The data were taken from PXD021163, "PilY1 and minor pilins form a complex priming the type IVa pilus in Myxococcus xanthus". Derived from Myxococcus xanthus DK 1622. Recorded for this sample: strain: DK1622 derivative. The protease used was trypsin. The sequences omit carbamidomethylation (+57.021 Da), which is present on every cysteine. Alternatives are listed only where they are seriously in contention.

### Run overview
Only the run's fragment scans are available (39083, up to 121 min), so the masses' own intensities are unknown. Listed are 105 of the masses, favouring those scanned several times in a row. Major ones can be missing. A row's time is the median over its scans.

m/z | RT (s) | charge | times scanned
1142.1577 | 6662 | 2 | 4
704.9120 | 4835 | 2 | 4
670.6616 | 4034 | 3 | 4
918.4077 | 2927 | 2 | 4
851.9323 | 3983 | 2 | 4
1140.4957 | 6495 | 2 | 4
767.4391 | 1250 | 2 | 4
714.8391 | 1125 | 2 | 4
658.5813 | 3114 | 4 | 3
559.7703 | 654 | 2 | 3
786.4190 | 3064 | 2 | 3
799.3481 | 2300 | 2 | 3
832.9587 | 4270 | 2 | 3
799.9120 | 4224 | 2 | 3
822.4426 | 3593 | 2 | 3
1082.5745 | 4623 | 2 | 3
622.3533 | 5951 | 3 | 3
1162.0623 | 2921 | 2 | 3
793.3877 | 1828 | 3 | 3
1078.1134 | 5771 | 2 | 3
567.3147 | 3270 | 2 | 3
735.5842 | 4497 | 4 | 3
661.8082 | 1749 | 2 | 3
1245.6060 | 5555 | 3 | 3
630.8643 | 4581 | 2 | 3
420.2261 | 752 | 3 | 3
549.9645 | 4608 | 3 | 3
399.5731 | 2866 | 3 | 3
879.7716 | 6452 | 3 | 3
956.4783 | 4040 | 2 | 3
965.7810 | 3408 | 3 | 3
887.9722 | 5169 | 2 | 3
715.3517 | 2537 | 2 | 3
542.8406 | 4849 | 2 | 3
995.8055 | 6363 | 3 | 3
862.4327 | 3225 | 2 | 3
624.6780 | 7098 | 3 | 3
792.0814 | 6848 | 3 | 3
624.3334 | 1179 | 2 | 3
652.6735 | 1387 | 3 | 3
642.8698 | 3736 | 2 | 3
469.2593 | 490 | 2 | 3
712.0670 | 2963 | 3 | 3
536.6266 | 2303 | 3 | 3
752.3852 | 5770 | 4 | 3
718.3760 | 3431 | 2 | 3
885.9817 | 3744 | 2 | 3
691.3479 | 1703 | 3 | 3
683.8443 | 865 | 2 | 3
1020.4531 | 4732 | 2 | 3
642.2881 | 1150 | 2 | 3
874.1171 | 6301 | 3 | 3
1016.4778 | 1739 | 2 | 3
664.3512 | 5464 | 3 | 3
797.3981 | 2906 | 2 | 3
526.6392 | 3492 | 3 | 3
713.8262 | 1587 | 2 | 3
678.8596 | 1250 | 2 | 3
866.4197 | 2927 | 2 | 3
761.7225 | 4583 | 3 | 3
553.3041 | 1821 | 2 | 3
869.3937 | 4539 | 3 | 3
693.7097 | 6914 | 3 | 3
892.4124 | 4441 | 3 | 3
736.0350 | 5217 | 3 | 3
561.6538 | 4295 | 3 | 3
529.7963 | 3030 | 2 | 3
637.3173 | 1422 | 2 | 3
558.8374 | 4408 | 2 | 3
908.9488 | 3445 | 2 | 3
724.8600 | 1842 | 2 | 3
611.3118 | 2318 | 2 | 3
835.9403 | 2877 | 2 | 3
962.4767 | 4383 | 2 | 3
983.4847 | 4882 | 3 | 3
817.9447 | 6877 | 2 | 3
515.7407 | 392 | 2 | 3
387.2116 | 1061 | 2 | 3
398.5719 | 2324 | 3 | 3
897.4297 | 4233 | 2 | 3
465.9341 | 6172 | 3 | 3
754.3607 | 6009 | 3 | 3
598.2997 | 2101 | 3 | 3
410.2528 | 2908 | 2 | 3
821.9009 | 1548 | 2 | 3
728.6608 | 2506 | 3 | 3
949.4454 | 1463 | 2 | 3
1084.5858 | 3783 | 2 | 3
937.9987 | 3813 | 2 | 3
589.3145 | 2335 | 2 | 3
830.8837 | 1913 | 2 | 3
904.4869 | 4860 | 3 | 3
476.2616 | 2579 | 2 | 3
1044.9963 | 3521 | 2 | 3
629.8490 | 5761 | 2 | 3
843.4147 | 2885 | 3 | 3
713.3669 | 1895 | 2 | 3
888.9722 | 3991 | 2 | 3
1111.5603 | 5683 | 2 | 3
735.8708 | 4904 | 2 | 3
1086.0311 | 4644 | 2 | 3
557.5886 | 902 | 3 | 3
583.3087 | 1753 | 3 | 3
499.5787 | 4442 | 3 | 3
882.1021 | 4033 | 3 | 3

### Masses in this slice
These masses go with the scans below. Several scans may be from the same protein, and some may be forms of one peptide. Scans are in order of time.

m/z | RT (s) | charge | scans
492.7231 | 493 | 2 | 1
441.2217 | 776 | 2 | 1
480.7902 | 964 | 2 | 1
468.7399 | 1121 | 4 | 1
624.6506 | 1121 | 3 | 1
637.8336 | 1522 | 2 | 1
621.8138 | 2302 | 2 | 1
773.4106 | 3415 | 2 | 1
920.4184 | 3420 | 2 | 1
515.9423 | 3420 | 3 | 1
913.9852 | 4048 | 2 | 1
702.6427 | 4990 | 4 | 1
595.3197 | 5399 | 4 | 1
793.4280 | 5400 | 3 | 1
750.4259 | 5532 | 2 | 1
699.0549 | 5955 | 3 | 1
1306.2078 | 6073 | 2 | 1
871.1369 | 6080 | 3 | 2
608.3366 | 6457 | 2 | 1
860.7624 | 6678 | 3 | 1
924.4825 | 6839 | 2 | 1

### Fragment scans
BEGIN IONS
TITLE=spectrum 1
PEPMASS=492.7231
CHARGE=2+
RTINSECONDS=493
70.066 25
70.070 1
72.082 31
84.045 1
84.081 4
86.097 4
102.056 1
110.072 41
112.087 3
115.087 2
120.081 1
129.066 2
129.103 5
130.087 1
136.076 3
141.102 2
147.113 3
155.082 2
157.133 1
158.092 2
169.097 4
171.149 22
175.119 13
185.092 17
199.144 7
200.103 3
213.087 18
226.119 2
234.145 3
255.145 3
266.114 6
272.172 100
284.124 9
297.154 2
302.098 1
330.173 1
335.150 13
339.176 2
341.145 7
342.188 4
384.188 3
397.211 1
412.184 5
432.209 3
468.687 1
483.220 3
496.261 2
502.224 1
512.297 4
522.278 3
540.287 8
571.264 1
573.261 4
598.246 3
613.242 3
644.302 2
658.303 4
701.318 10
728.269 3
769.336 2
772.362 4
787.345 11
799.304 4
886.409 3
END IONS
Identified fragments: immonium P 70.07 | immonium R-NH3 112.09 | internal AG 129.07 | internal PA-CO 141.10 | y1-NH3 158.09 | internal PA 169.10 | y1 175.12 | a2 185.09 | internal AGA 200.10 | b2 213.09 | internal PAG 226.12 | y2-NH3 255.15 | b3-H2O 266.11 | y2 272.17 | b3 284.12 | internal PAGA 297.15 | internal ADD 302.10 | b4 341.15 | a5 384.19 | b5 412.18 | b6 483.22 | y4 502.22 | y5 573.26 | b7 598.25 | y6 644.30 | y7 701.32 | y8 772.36
Proposed sequence: DPAGAADDPR
Confidence: almost certain, 99%
Likely interfering peptide: VVESSSYSK, 2+, precursor 493.25. Ions: y1 147.11 | b2 199.14 | y2 234.15 | y3 397.21 | y6 658.30 | y7 787.35 | y8 886.41

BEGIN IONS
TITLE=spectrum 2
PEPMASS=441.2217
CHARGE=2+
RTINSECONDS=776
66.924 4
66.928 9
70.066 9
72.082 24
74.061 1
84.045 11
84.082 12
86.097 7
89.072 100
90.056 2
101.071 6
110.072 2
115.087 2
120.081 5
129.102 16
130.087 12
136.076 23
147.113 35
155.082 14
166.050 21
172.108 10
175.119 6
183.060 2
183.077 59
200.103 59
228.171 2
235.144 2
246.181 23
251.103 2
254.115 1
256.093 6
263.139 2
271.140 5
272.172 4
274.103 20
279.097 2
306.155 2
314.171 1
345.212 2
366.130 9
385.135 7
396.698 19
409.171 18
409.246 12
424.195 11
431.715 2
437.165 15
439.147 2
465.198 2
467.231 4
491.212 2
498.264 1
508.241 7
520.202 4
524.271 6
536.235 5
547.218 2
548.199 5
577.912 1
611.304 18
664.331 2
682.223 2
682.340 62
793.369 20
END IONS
Identified fragments: immonium V 72.08 | immonium Q-NH3 84.05 | immonium K-NH3 84.08 | immonium Q 101.07 | y1-H2O 129.10 | y1-NH3 130.09 | immonium Y 136.08 | y1 147.11 | a2 172.11 | b2-NH3 183.08 | b2 200.10 | y2-H2O 228.17 | internal YV-CO 235.14 | y2 246.18 | internal DY-CO 251.10 | b3-NH3 254.12 | internal ASD-H2O 256.09 | internal YV 263.14 | b3 271.14 | internal ASD 274.10 | internal DY 279.10 | y5 2+ 306.16 | internal SDY 366.13 | y7-H2O 2+ 396.70 | y3 409.25 | internal ASDY 437.17 | internal SDYV 465.20 | y4 524.27 | y5 611.30 | y6-H2O 664.33 | y6 682.34 | y7-NH3 793.37
Proposed sequence: AQASDYVK
Confidence: almost certain, 99%

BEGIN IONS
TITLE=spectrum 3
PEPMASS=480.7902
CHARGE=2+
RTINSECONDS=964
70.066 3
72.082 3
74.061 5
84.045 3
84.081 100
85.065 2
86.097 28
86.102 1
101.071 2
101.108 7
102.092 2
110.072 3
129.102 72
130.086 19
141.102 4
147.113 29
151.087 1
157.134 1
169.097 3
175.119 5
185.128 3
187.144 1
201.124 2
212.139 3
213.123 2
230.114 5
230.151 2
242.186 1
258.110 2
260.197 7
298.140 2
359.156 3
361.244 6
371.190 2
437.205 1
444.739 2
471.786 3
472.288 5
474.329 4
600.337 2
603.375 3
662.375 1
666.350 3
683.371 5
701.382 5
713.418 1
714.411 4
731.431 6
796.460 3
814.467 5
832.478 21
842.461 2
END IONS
Identified fragments: immonium T 74.06 | immonium E-H2O 84.05 | immonium K-NH3 84.08 | immonium L/I 86.10 | immonium Q 101.07 | a1 101.11 | y1-H2O 129.10 | y1-NH3 130.09 | y1 147.11 | b2-H2O 212.14 | b2-NH3 213.12 | internal TQ 230.11 | b2 230.15 | y2-H2O 242.19 | internal QE 258.11 | y2 260.20 | internal TQE 359.16 | y3 361.24 | internal QEL 371.19 | precursor-H2O 2+ 471.79 | y4 474.33 | b5 600.34 | y5 603.38 | b6-H2O 683.37 | b6 701.38 | y6-H2O 713.42 | y6-NH3 714.41 | y6 731.43 | b7-H2O 796.46 | b7 814.47 | y7 832.48
Proposed sequence: KTQELTLK
Confidence: almost certain, 99%

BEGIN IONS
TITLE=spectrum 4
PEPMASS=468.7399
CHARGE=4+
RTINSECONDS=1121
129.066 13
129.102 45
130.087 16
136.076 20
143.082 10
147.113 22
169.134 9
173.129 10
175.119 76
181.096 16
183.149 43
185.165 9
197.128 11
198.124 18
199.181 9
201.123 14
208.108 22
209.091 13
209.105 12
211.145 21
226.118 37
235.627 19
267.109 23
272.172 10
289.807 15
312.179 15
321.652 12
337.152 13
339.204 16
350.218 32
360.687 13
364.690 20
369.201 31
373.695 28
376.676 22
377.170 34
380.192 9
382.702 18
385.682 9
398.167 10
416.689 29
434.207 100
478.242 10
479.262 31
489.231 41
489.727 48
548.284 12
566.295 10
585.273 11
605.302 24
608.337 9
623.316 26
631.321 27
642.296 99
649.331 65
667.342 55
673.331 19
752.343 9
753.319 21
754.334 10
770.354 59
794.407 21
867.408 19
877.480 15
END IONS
Identified fragments: y1 175.12 | internal PI-CO 183.15 | a2 185.17 | internal QP-CO 198.12 | internal PI 211.15 | internal QP 226.12 | y4 2+ 235.63 | internal HE 267.11 | y8 3+ 289.81 | y2 312.18 | y6 2+ 321.65 | internal PIQ 339.20 | b3 350.22 | y3 369.20 | b7-H2O 2+ 373.70 | y7-H2O 2+ 376.68 | y7-NH3 2+ 377.17 | internal IHE 380.19 | b7 2+ 382.70 | y7 2+ 385.68 | internal PQGD 398.17 | y8 2+ 434.21 | b4 479.26 | y9-H2O 2+ 489.23 | y9-NH3 2+ 489.73 | b5-H2O 548.28 | b5 566.30 | y5 585.27 | y6 642.30 | b6-H2O 649.33 | b6 667.34 | y7-H2O 752.34 | y7 770.35 | y8 867.41 | b8 877.48
Proposed sequence: VIHESTPIQPQGDTGHR
Confidence: almost certain, 99%

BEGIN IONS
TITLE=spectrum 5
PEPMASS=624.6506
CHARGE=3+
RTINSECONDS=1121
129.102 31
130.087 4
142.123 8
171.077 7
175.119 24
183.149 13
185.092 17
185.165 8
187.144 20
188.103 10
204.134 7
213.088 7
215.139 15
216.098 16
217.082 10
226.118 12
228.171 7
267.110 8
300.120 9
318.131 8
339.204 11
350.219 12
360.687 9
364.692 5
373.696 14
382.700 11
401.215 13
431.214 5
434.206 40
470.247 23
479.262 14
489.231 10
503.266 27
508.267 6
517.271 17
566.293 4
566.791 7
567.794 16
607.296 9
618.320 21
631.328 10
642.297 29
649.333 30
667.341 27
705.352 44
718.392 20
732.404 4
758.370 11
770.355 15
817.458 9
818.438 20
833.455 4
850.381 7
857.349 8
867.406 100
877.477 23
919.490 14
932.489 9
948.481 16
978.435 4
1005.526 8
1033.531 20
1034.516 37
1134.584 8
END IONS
Same neutral mass as scan 4, at another charge and at about the same time. Shared peaks include scan 4's b6, b7 2+, b8, y1, y6, y7, y8 and y8 2+.
Identified fragments: y1 175.12 | a2 185.17 | internal ES 217.08 | internal QP 226.12 | internal HE 267.11 | internal EST-H2O 300.12 | internal EST 318.13 | internal PIQ 339.20 | b3 350.22 | b7-H2O 2+ 373.70 | b7 2+ 382.70 | y8 2+ 434.21 | y4 470.25 | b4 479.26 | y9-H2O 2+ 489.23 | b9 2+ 503.27 | b5 566.29 | y6 642.30 | b6-H2O 649.33 | b6 667.34 | y7 770.36 | y8-NH3 850.38 | y8 867.41 | b8 877.48 | y9-NH3 978.44
Proposed sequence: VIHESTPIQPQGDTGHR
Confidence: almost certain, 99%
Likely interfering peptide: ITTDVSKPMAGK, 2+, precursor 624.34. Ions: y2 204.13 | b2 215.14 | b4 431.21 | y7 718.39 | y8 817.46 | y9 932.49 | y10 1033.53 | y11 1134.58

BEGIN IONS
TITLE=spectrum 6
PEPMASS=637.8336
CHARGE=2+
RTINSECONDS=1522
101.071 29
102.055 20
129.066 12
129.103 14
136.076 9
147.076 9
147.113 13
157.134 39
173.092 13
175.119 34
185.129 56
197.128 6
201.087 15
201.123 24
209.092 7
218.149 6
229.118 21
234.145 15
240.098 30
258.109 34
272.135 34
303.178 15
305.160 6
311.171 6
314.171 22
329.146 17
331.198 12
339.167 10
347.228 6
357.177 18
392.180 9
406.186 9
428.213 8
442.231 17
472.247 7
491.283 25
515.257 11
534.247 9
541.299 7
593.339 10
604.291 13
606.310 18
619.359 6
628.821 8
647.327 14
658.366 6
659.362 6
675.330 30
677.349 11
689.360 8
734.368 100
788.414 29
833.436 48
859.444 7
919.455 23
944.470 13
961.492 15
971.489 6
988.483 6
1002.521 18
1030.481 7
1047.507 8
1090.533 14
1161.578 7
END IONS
Identified fragments: immonium Q 101.07 | immonium E 102.06 | internal GA 129.07 | y1-H2O 129.10 | y1 147.11 | a2 157.13 | internal AE-CO 173.09 | b2 185.13 | internal AE 201.09 | internal SL 201.12 | y2 234.15 | internal EQ-H2O 240.10 | internal EQ 258.11 | b3 314.17 | internal AEQ 329.15 | internal EQV-H2O 339.17 | y3 347.23 | internal EQV 357.18 | internal AEQV 428.21 | b4 442.23 | y10-H2O 2+ 472.25 | y5 491.28 | b5 541.30 | y6 606.31 | precursor-H2O 2+ 628.82 | y7 677.35 | y8 734.37 | y9 833.44 | y10-NH3 944.47 | y10 961.49 | y11 1090.53 | y12 1161.58
Proposed sequence: LAEQVGADGSLSK
Confidence: almost certain, 99%

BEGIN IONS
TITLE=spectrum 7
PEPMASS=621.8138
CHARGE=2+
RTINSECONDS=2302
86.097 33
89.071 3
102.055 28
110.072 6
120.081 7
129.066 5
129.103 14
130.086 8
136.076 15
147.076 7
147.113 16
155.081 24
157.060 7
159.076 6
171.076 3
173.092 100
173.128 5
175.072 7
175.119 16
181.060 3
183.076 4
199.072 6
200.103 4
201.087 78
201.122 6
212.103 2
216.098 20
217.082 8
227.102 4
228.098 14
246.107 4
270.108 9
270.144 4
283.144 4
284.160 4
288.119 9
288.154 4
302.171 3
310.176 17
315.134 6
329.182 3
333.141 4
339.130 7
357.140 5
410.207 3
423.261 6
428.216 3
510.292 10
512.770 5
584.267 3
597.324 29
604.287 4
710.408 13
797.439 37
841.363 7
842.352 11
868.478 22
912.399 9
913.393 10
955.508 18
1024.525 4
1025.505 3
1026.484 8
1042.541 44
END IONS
Identified fragments: immonium L/I 86.10 | immonium E 102.06 | y1-H2O 129.10 | y1-NH3 130.09 | immonium Y 136.08 | internal SS-CO 147.08 | y1 147.11 | internal SS-H2O 157.06 | internal SA 159.08 | a2 173.09 | internal SI-CO 173.13 | internal SS 175.07 | b2-H2O 183.08 | internal ES-H2O 199.07 | b2 201.09 | internal SI 201.12 | internal ES 217.08 | internal SSA-H2O 228.10 | internal SSA 246.11 | b3-H2O 270.11 | internal SIS-H2O 270.14 | b3 288.12 | internal SIS 288.15 | y2 310.18 | internal SSAS 333.14 | b4-H2O 357.14 | y3 423.26 | y4 510.29 | y10-H2O 2+ 512.77 | y5 597.32 | y6 710.41 | y7 797.44 | y8 868.48 | y9 955.51 | y10-H2O 1024.53 | y10-NH3 1025.51 | y10 1042.54
Proposed sequence: AESSASISSLYK
Confidence: almost certain, 99%

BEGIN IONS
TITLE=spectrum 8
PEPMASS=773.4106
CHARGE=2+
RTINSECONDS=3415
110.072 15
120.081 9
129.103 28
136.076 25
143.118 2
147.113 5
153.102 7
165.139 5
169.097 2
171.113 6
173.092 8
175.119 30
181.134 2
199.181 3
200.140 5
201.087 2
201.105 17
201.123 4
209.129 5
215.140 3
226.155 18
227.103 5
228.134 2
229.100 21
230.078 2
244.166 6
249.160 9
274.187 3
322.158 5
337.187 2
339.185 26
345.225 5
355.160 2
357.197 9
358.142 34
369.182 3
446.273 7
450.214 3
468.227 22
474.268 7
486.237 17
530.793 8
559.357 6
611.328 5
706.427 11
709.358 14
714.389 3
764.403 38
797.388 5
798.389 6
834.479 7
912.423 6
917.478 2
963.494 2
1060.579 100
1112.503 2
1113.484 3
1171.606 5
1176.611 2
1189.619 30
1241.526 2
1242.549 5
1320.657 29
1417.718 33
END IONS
Identified fragments: immonium F 120.08 | internal AV-CO 143.12 | internal AV 171.11 | internal TA 173.09 | y1 175.12 | internal PM-CO 201.11 | b2-NH3 209.13 | internal IT 215.14 | b2 226.16 | internal EP 227.10 | internal PM 229.10 | y2 274.19 | b3-H2O 339.19 | y3 345.23 | internal PEQ 355.16 | b3 357.20 | internal PME 358.14 | y4 446.27 | b4-H2O 468.23 | b4 486.24 | y9 2+ 530.79 | y5 559.36 | y6 706.43 | y12 2+ 709.36 | precursor-H2O 2+ 764.40 | y7 834.48 | y9 1060.58 | y10-H2O 1171.61 | y10 1189.62 | y11 1320.66 | y12 1417.72
Proposed sequence: KPMEPEQFITAVR
Confidence: almost certain, 99%

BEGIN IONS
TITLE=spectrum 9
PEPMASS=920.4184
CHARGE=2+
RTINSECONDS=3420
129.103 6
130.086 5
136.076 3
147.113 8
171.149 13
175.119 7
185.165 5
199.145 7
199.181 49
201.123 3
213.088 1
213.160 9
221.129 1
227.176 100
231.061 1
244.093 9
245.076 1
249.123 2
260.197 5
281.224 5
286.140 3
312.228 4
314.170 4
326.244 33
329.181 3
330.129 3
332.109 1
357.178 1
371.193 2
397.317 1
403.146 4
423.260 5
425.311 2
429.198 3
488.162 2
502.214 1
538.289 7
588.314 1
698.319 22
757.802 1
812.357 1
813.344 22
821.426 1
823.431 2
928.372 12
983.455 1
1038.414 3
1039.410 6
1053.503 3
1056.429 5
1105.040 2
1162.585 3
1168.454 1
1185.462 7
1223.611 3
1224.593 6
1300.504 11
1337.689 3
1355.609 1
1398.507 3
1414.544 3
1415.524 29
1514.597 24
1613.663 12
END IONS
Identified fragments: y1-H2O 129.10 | y1-NH3 130.09 | immonium Y 136.08 | y1 147.11 | internal VV-CO 171.15 | internal LV-CO 185.17 | internal VV 199.15 | a2 199.18 | internal LV 213.16 | b2 227.18 | internal DD 231.06 | internal QD 244.09 | internal DE 245.08 | y2 260.20 | internal LVV 312.23 | internal VVD 314.17 | b3 326.24 | internal VDD 330.13 | a4 397.32 | y3 423.26 | b4 425.31 | internal VVDD 429.20 | internal DDEQ 488.16 | y4 538.29 | y5 698.32 | y12 2+ 757.80 | y6 813.34 | y7 928.37 | y8-H2O 1038.41 | y8-NH3 1039.41 | y8 1056.43 | y9-NH3 1168.45 | y9 1185.46 | y10 1300.50 | y11-NH3 1398.51 | y11 1415.52 | y12 1514.60 | y13 1613.66
Proposed sequence: ILVVDDEQDN(deam)CDYLK
Confidence: almost certain, 99%

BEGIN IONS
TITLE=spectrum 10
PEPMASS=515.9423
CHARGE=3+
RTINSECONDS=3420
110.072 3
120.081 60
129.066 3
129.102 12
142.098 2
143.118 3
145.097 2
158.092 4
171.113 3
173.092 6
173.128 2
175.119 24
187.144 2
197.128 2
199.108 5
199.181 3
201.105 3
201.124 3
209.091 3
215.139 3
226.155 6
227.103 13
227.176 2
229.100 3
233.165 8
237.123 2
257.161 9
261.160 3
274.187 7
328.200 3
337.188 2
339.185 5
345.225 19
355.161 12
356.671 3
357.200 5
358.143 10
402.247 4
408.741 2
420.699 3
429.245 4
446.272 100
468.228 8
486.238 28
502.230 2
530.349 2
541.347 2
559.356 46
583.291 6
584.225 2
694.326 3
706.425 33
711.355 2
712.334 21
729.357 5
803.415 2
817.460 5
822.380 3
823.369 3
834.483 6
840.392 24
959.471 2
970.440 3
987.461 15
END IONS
The same neutral mass as scan 8, in a different charge state and at about the same time. Recurring here: scan 8's b4, y1, y2, y3, y4, y5, y6 and y7.
Identified fragments: immonium F 120.08 | internal AV-CO 143.12 | internal TA-CO 145.10 | y1-NH3 158.09 | internal AV 171.11 | internal TA 173.09 | y1 175.12 | internal IT-CO 187.14 | internal IT-H2O 197.13 | internal EP-CO 199.11 | internal PM-CO 201.11 | internal EP-H2O 209.09 | internal IT 215.14 | b2 226.16 | internal EP 227.10 | internal PM 229.10 | internal FI-CO 233.17 | y2-NH3 257.16 | internal FI 261.16 | y2 274.19 | y3-NH3 328.20 | b3-H2O 339.19 | y3 345.23 | internal PEQ 355.16 | b6 2+ 356.67 | internal PME 358.14 | y7-H2O 2+ 408.74 | b7 2+ 420.70 | y4-NH3 429.25 | y4 446.27 | b4-H2O 468.23 | b4 486.24 | internal PEQF 502.23 | y5-H2O 541.35 | y5 559.36 | b5 583.29 | b6-H2O 694.33 | y6 706.43 | b6 712.33 | y7-NH3 817.46 | b7-H2O 822.38 | b7-NH3 823.37 | y7 834.48 | b7 840.39 | a8 959.47 | b8-NH3 970.44 | b8 987.46
Proposed sequence: KPMEPEQFITAVR
Confidence: almost certain, 99%

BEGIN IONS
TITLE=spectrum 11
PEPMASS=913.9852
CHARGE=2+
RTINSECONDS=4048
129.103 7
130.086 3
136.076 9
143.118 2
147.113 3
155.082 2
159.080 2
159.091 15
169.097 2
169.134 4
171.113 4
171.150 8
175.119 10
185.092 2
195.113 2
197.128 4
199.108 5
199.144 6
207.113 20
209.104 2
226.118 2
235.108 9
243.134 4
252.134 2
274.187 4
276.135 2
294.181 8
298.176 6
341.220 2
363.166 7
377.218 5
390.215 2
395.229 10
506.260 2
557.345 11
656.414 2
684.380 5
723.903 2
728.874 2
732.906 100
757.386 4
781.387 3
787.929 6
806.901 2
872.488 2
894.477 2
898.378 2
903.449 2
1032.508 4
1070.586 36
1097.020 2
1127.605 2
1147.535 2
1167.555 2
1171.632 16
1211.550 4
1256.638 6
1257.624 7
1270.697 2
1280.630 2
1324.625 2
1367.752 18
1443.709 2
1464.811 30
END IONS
Identified fragments: internal PV-CO 169.13 | internal TP-CO 171.11 | y1 175.12 | internal PP 195.11 | internal PV 197.13 | internal TP 199.11 | a2 207.11 | internal QP 226.12 | b2 235.11 | internal FQ 276.14 | internal PPV 294.18 | internal PVT 298.18 | b3 363.17 | internal PPVT 395.23 | y5 557.35 | y6 656.41 | y13 2+ 684.38 | y14-H2O 2+ 723.90 | y14 2+ 732.91 | b7 757.39 | y15-H2O 2+ 787.93 | y8 872.49 | y10 1070.59 | y11 1171.63 | y12 1270.70 | y13 1367.75 | y14 1464.81
Proposed sequence: SFQPPVTPTSEVPTALR
Confidence: almost certain, 99%

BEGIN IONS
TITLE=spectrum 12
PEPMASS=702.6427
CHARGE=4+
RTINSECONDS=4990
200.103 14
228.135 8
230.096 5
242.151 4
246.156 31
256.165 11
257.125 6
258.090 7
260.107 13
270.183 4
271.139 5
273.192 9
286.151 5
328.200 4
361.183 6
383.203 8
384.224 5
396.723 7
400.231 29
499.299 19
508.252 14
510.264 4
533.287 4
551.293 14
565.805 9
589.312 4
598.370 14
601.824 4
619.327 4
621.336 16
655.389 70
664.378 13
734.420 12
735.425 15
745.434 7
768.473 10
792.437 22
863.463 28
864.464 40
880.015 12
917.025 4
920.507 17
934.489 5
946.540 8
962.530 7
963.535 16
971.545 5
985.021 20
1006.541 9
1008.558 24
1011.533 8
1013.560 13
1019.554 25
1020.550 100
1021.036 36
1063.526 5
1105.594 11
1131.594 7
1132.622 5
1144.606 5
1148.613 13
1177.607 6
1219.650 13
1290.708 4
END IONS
Identified fragments: internal PC-CO 230.10 | internal LQ 242.15 | internal PC 258.09 | internal IGV 270.18 | b2 286.15 | y6 2+ 328.20 | b3 383.20 | b7 2+ 396.72 | y3 400.23 | y4 499.30 | b5-H2O 533.29 | b5 551.29 | y5 598.37 | y6 655.39 | b6 664.38 | y7 768.47 | b7 792.44 | y16 2+ 880.02 | b16 2+ 920.51 | b17 2+ 985.02 | y18 2+ 1008.56 | b18-H2O 2+ 1011.53 | b20 2+ 1105.59
Proposed sequence: ERPPALQPCPLRPLVDEAIGVVPQR
Confidence: almost certain, 99%
Likely interfering peptide: LAAQGVELLFDAR, 2+, precursor 701.89. Ions: y2 246.16 | b3 256.17 | y3 361.18 | b4 384.22 | y4 508.25 | y5 621.34 | y6 734.42 | y7 863.46 | y8 962.53 | y9 1019.55

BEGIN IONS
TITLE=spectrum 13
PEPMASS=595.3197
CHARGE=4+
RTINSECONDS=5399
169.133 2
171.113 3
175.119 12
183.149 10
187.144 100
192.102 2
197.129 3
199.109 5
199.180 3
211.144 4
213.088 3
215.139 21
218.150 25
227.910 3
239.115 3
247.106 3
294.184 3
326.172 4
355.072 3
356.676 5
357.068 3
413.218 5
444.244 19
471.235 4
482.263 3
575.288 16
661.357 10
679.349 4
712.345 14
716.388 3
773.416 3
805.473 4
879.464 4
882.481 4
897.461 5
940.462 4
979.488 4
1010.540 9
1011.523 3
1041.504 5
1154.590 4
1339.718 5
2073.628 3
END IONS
Identified fragments: a2 187.14 | b2-H2O 197.13 | internal PD 213.09 | b2 215.14 | y2 218.15 | b3-NH3 326.17 | y6 2+ 356.68 | y7 2+ 413.22 | b4 444.24 | y5 575.29 | y6 712.35 | y8 940.46 | y9 1041.50 | y10 1154.59
Proposed sequence: TLQTWRPDLILTDIHMPEAK
Confidence: almost certain, 99%

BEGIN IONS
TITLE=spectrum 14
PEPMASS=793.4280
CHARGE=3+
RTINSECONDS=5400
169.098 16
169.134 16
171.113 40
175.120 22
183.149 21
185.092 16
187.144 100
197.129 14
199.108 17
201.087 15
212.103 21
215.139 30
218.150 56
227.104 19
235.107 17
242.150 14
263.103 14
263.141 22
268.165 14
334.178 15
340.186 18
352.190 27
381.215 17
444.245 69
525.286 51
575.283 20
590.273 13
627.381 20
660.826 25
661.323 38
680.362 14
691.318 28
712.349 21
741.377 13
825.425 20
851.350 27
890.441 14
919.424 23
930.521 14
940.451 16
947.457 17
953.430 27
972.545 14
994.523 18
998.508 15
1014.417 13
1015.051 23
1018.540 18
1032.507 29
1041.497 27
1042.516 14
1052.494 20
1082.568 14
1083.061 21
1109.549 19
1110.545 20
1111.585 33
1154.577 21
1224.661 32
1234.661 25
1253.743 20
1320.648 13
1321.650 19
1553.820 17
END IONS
Same neutral mass as scan 13, at another charge and at about the same time. Shared peaks include that scan's b2, b4, y2, y5, y6, y8, y9 and y10.
Identified fragments: a2 187.14 | b2-H2O 197.13 | b2 215.14 | y2 218.15 | b4 444.25 | y5 575.28 | y6 712.35 | y7 825.43 | y8 940.45 | b8 998.51 | y17 2+ 1018.54 | y9 1041.50 | y18 2+ 1082.57 | y18 2+ iso1 1083.06 | b9 1111.59 | y10 1154.58 | b10 1224.66 | b13 1553.82
Proposed sequence: TLQTWRPDLILTDIHMPEAK
Confidence: highly likely, 90%

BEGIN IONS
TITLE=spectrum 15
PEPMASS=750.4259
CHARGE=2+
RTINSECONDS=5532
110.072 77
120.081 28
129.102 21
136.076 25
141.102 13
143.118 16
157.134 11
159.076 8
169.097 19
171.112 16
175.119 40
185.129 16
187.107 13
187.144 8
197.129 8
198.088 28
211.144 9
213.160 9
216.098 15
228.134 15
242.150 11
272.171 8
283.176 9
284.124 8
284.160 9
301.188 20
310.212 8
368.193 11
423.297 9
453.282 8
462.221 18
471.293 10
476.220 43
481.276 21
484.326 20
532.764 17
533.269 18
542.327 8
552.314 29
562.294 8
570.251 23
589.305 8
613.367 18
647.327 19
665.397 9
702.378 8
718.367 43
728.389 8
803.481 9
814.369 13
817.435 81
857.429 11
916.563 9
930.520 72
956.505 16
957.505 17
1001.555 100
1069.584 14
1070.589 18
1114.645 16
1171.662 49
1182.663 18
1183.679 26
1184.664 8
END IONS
Identified fragments: internal GL-CO 143.12 | internal LA-CO 157.13 | b2 159.08 | internal GL 171.11 | y1 175.12 | internal LA 185.13 | b3-H2O 198.09 | internal IV 213.16 | b3 216.10 | internal VQ 228.13 | internal GLA 242.15 | b5-H2O 368.19 | b6-H2O 481.28 | b7-H2O 552.31 | y5 647.33 | b8-H2O 665.40 | y6 718.37 | y7 817.44 | y8 930.52 | y9 1001.56 | y10 1114.65 | y11 1171.66
Proposed sequence: GTGLGLAIVANMVQR
Confidence: almost certain, 99%

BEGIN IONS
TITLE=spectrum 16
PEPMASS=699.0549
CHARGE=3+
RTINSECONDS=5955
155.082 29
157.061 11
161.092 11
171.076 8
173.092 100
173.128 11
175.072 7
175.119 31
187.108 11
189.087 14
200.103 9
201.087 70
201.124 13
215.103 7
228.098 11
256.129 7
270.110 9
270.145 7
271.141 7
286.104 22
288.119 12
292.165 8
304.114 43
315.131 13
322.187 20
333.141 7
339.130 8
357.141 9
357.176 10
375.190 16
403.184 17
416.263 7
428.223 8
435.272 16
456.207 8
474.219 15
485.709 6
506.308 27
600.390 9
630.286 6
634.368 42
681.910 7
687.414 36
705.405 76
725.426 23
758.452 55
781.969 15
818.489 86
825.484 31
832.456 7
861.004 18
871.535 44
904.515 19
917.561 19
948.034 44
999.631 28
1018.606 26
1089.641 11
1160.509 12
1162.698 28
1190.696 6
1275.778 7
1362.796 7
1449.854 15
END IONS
Compared with scan 7, the neutral mass is about 852.53 Da heavier. Recurring here: scan 7's b2 and b3. Shifted by that mass: scan 7's y1 to 999.63 (y9 here), y2 to 1162.70 (y10 here), y3 to 1275.78 (y11 here), y5 to 1449.85 (y13 here).
Identified fragments: internal SS-H2O 157.06 | a2 173.09 | internal SI-CO 173.13 | internal SS 175.07 | y1 175.12 | b2 201.09 | internal SI 201.12 | b3-H2O 270.11 | b3 288.12 | internal YK 292.17 | internal SSAS 333.14 | b4-H2O 357.14 | internal SISS 375.19 | y3 416.26 | y5 600.39 | y12 2+ 681.91 | y6 687.41 | y13 2+ 725.43 | y7 758.45 | y14 2+ 781.97 | y15 2+ 825.48 | y16 2+ 861.00 | y8 871.54 | y17 2+ 904.52 | y18 2+ 948.03 | y9 999.63 | y10 1162.70 | y11 1275.78 | y13 1449.85
Proposed sequence: AESSASISSLYKIASALQLR
Confidence: almost certain, 99%
Likely interfering peptide: TSDVAGDGTTTATVLAQAIFR, 3+, precursor 699.03. Ions: b2 189.09 | b3 304.11 | y2 322.19 | b4 403.18 | y3 435.27 | b5 474.22 | y4 506.31 | y5 634.37 | y6 705.41 | y7 818.49 | y8 917.56 | y9 1018.61 | y10 1089.64 | y11 1190.70

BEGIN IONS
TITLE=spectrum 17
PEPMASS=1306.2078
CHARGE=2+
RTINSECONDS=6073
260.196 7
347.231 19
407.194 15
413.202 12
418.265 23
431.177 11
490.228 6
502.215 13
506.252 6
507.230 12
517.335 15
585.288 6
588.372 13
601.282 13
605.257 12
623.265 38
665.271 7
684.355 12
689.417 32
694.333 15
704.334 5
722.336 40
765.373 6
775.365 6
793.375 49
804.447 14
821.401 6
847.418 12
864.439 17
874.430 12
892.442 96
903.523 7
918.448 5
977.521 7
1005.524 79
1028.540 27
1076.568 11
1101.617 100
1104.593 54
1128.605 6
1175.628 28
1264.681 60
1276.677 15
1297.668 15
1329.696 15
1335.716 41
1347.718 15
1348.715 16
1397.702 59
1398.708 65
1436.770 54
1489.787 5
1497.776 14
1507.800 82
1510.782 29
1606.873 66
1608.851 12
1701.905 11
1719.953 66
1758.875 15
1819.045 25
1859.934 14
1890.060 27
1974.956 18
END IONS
Identified fragments: y2 260.20 | y3 347.23 | b3 407.19 | internal PTVD 413.20 | y4 418.27 | internal DTDV 431.18 | b4-H2O 490.23 | y5 517.34 | internal PTVDTA 585.29 | y6 588.37 | b5-H2O 605.26 | b5 623.27 | y7 689.42 | b6 722.34 | a7 765.37 | b7-H2O 775.37 | b7 793.38 | y8 804.45 | b8-H2O 874.43 | b8 892.44 | y9 903.52 | b9 1005.52 | y11 1101.62 | b10 1104.59 | b11 1175.63 | y12 1264.68 | b12 1276.68 | b13-H2O 1329.70 | y13 1335.72 | b13 1347.72 | b13 iso1 1348.72 | y14 1436.77 | y15-H2O 1489.79 | y15 1507.80 | b14 1510.78 | y16 1606.87 | y17 1719.95 | y19 1890.06
Proposed sequence: KYDTDVAVIVATAYPTVDTAVASLK
Confidence: highly likely, 90%

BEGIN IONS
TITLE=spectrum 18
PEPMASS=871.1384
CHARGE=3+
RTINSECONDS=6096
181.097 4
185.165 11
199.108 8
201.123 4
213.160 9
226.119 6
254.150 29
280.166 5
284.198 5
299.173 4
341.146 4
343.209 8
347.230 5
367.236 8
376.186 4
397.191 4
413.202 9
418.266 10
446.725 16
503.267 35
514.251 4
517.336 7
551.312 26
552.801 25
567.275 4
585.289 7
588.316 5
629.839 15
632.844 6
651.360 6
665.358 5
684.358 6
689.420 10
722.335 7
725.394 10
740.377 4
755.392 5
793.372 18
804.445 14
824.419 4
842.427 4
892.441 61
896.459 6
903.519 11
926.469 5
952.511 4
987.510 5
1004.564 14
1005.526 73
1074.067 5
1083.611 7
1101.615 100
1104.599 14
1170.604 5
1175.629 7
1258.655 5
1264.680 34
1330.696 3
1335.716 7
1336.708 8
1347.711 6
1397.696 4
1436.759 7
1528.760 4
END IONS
The same neutral mass as scan 17, in a different charge state and at about the same time. Shared peaks include that scan's y5, y7, y8, y9, y11, y12, y13 and y14.
Identified fragments: internal PT-H2O 181.10 | internal VI-CO 185.17 | internal PT 199.11 | y4-NH3 2+ 201.12 | internal VI 213.16 | internal AVI 284.20 | y3 347.23 | b7 2+ 397.19 | internal PTVD 413.20 | y4 418.27 | b8 2+ 446.73 | b9 2+ 503.27 | internal PTVDT 514.25 | y5 517.34 | y11 2+ 551.31 | b10 2+ 552.80 | internal PTVDTA 585.29 | b11 2+ 588.32 | b12-H2O 2+ 629.84 | y12 2+ 632.84 | b13-H2O 2+ 665.36 | y7 689.42 | b6 722.34 | b7 793.37 | y8 804.45 | b8 892.44 | y9 903.52 | b9-H2O 987.51 | y10 1004.56 | b9 1005.53 | y11-H2O 1083.61 | y11 1101.62 | b10 1104.60 | b11 1175.63 | y12 1264.68 | b13-NH3 1330.70 | y13 1335.72 | y13 iso1 1336.71 | b13 1347.71 | y14 1436.76
Proposed sequence: KYDTDVAVIVATAYPTVDTAVASLK
Confidence: almost certain, 99%

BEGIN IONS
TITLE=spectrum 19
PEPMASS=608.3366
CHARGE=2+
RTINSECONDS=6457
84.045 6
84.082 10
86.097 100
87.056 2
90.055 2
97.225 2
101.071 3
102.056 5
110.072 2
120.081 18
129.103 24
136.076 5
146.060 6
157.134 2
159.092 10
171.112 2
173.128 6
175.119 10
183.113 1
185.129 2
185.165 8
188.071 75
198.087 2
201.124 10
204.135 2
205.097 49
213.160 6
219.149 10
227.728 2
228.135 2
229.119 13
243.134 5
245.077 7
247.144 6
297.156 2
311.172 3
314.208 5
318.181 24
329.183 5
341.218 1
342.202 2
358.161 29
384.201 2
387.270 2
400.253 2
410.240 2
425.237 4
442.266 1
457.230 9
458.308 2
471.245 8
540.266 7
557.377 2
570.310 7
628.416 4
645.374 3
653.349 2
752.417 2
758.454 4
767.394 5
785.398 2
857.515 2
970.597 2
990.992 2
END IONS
Identified fragments: immonium E-H2O 84.05 | immonium L/I 86.10 | immonium Q 101.07 | immonium E 102.06 | immonium W 159.09 | internal LV-CO 185.17 | a2 201.12 | y1 205.10 | internal LV 213.16 | internal VQ 228.14 | b2 229.12 | internal EL 243.13 | internal DE 245.08 | internal QSI-H2O 311.17 | internal SIL 314.21 | y2 318.18 | internal QSI 329.18 | internal LVQ 341.22 | internal ELV 342.20 | b3 358.16 | internal QSIL 442.27 | internal DELV 457.23 | b4 471.25 | b5 570.31 | b7-H2O 767.39 | b7 785.40
Proposed sequence: IDELVQSILW
Confidence: almost certain, 99%

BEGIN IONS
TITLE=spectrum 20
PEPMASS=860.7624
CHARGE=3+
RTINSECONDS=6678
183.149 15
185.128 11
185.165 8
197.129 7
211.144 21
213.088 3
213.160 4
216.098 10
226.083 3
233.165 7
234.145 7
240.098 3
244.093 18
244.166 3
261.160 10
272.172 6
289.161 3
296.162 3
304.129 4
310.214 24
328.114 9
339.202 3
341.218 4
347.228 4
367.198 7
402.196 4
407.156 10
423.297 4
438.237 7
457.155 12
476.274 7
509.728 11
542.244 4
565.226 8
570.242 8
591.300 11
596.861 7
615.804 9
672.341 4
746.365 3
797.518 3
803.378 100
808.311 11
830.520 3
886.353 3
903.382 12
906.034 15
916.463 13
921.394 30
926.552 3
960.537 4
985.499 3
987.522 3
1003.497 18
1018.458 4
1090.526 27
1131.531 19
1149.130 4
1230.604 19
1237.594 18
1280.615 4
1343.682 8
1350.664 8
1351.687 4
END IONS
Identified fragments: internal IP-CO 183.15 | internal IV-CO 185.17 | internal IP 211.14 | internal PD 213.09 | internal IV 213.16 | a2 216.10 | b2-H2O 226.08 | internal LF-CO 233.17 | y2 234.15 | b2 244.09 | internal LF 261.16 | internal PIV 310.21 | internal PDD 328.11 | y3 347.23 | y7 2+ 402.20 | b3 407.16 | internal IPIV 423.30 | internal PDDE 457.16 | y4 476.27 | b5 565.23 | internal PDDEL 570.24 | y5 591.30 | y7 803.38 | b7 808.31 | b8-H2O 903.38 | y8 916.46 | b8 921.39 | y9 1003.50 | b9 1018.46 | y10 1090.53 | b10 1131.53 | b11 1230.60 | y11 1237.59 | b12 1343.68
Proposed sequence: NEYGTQDIPIVLFSSLPDDELSK
Confidence: almost certain, 99%

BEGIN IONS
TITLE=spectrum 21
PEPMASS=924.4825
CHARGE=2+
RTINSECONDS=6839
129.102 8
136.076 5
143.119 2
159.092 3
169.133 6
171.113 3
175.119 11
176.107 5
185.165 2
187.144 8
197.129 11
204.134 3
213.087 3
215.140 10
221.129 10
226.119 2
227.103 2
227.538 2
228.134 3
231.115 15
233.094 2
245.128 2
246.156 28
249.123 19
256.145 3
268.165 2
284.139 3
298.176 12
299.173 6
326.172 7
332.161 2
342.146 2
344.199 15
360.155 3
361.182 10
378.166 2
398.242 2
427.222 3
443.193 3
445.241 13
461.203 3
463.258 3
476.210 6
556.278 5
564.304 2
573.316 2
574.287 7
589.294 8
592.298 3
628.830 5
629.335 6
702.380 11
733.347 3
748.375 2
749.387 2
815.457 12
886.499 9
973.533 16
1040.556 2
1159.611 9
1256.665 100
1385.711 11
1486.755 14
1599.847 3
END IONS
Identified fragments: immonium W 159.09 | y1 175.12 | internal TL-CO 187.14 | internal TL-H2O 197.13 | internal TL 215.14 | a2 221.13 | internal EP 227.10 | b2-H2O 231.12 | y2 246.16 | b2 249.12 | internal PW-CO 256.15 | internal PW 284.14 | b3-H2O 344.20 | y3 361.18 | b4-H2O 445.24 | b4 463.26 | y4 476.21 | a5 564.30 | b5-H2O 574.29 | y5 589.29 | b5 592.30 | y11 2+ 628.83 | y11 2+ iso1 629.34 | y6 702.38 | y7 815.46 | y8 886.50 | y9 973.53 | y10 1159.61 | y11 1256.67 | y12 1385.71 | y13 1486.76 | y14 1599.85
Proposed sequence: FTLTEPWSALLLDDAR
Confidence: almost certain, 99%

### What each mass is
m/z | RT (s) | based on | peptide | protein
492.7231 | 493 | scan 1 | DPAGAADDPR | histidine kinase (Q1DF44)
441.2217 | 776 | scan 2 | AQASDYVK | DNA-binding response regulator (Q1D0U2)
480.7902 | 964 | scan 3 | KTQELTLK | DNA-binding response regulator (Q1D0U2)
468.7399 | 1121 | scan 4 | VIHESTPIQPQGDTGHR | 2OG-Fe dioxygenase family protein (Q1CXE3)
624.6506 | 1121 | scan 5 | VIHESTPIQPQGDTGHR | 2OG-Fe dioxygenase family protein (Q1CXE3)
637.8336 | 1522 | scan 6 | LAEQVGADGSLSK | Response regulator (Q1D0J7)
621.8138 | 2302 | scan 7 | AESSASISSLYK | DNA-binding response regulator (Q1D0U2)
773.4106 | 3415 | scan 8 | KPMEPEQFITAVR | DNA-binding response regulator (Q1D0U2)
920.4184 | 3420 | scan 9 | ILVVDDEQDN(deam)CDYLK | DNA-binding response regulator (Q1D0U2)
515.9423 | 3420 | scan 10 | KPMEPEQFITAVR | DNA-binding response regulator (Q1D0U2)
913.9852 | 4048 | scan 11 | SFQPPVTPTSEVPTALR | 2OG-Fe dioxygenase family protein (Q1CXE3)
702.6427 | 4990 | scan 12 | ERPPALQPCPLRPLVDEAIGVVPQR | histidine kinase (Q1DF44)
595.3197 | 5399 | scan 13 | TLQTWRPDLILTDIHMPEAK | Response regulator (Q1D0J7)
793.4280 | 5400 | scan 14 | TLQTWRPDLILTDIHMPEAK | Response regulator (Q1D0J7)
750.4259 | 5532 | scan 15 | GTGLGLAIVANMVQR | histidine kinase (Q1DF44)
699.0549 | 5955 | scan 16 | AESSASISSLYKIASALQLR | DNA-binding response regulator (Q1D0U2)
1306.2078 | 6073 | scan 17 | KYDTDVAVIVATAYPTVDTAVASLK | DNA-binding response regulator (Q1D0U2)
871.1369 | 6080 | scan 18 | KYDTDVAVIVATAYPTVDTAVASLK | DNA-binding response regulator (Q1D0U2)
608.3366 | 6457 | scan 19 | IDELVQSILW | Response regulator (Q1D0J7)
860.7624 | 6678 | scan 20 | NEYGTQDIPIVLFSSLPDDELSK | Response regulator (Q1D0J7)
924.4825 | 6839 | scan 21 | FTLTEPWSALLLDDAR | 2OG-Fe dioxygenase family protein (Q1CXE3)

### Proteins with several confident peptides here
- Scans 1, 12 and 15: 3 peptides of histidine kinase (MXAN_0459, Q1DF44). These scans cover residues 276-285, 313-337 and 425-439 of its 469 residues.
- Scans 2, 3, 7, 8, 9, 10, 16, 17 and 18: 7 peptides of DNA-binding response regulator (MXAN_5592, Q1D0U2). These scans cover residues 30-44, 95-140, 169-176 and 195-214 of its 222 residues.
- Scans 4, 5, 11 and 21: 3 peptides of 2OG-Fe dioxygenase family protein (MXAN_6813, Q1CXE3). These scans cover residues 2-18 and 195-227 of its 243 residues.
- Scans 6, 13, 14, 19 and 20: 4 peptides of Response regulator (MXAN_5688, Q1D0J7). These scans cover residues 43-62, 72-107 and 118-127 of its 127 residues.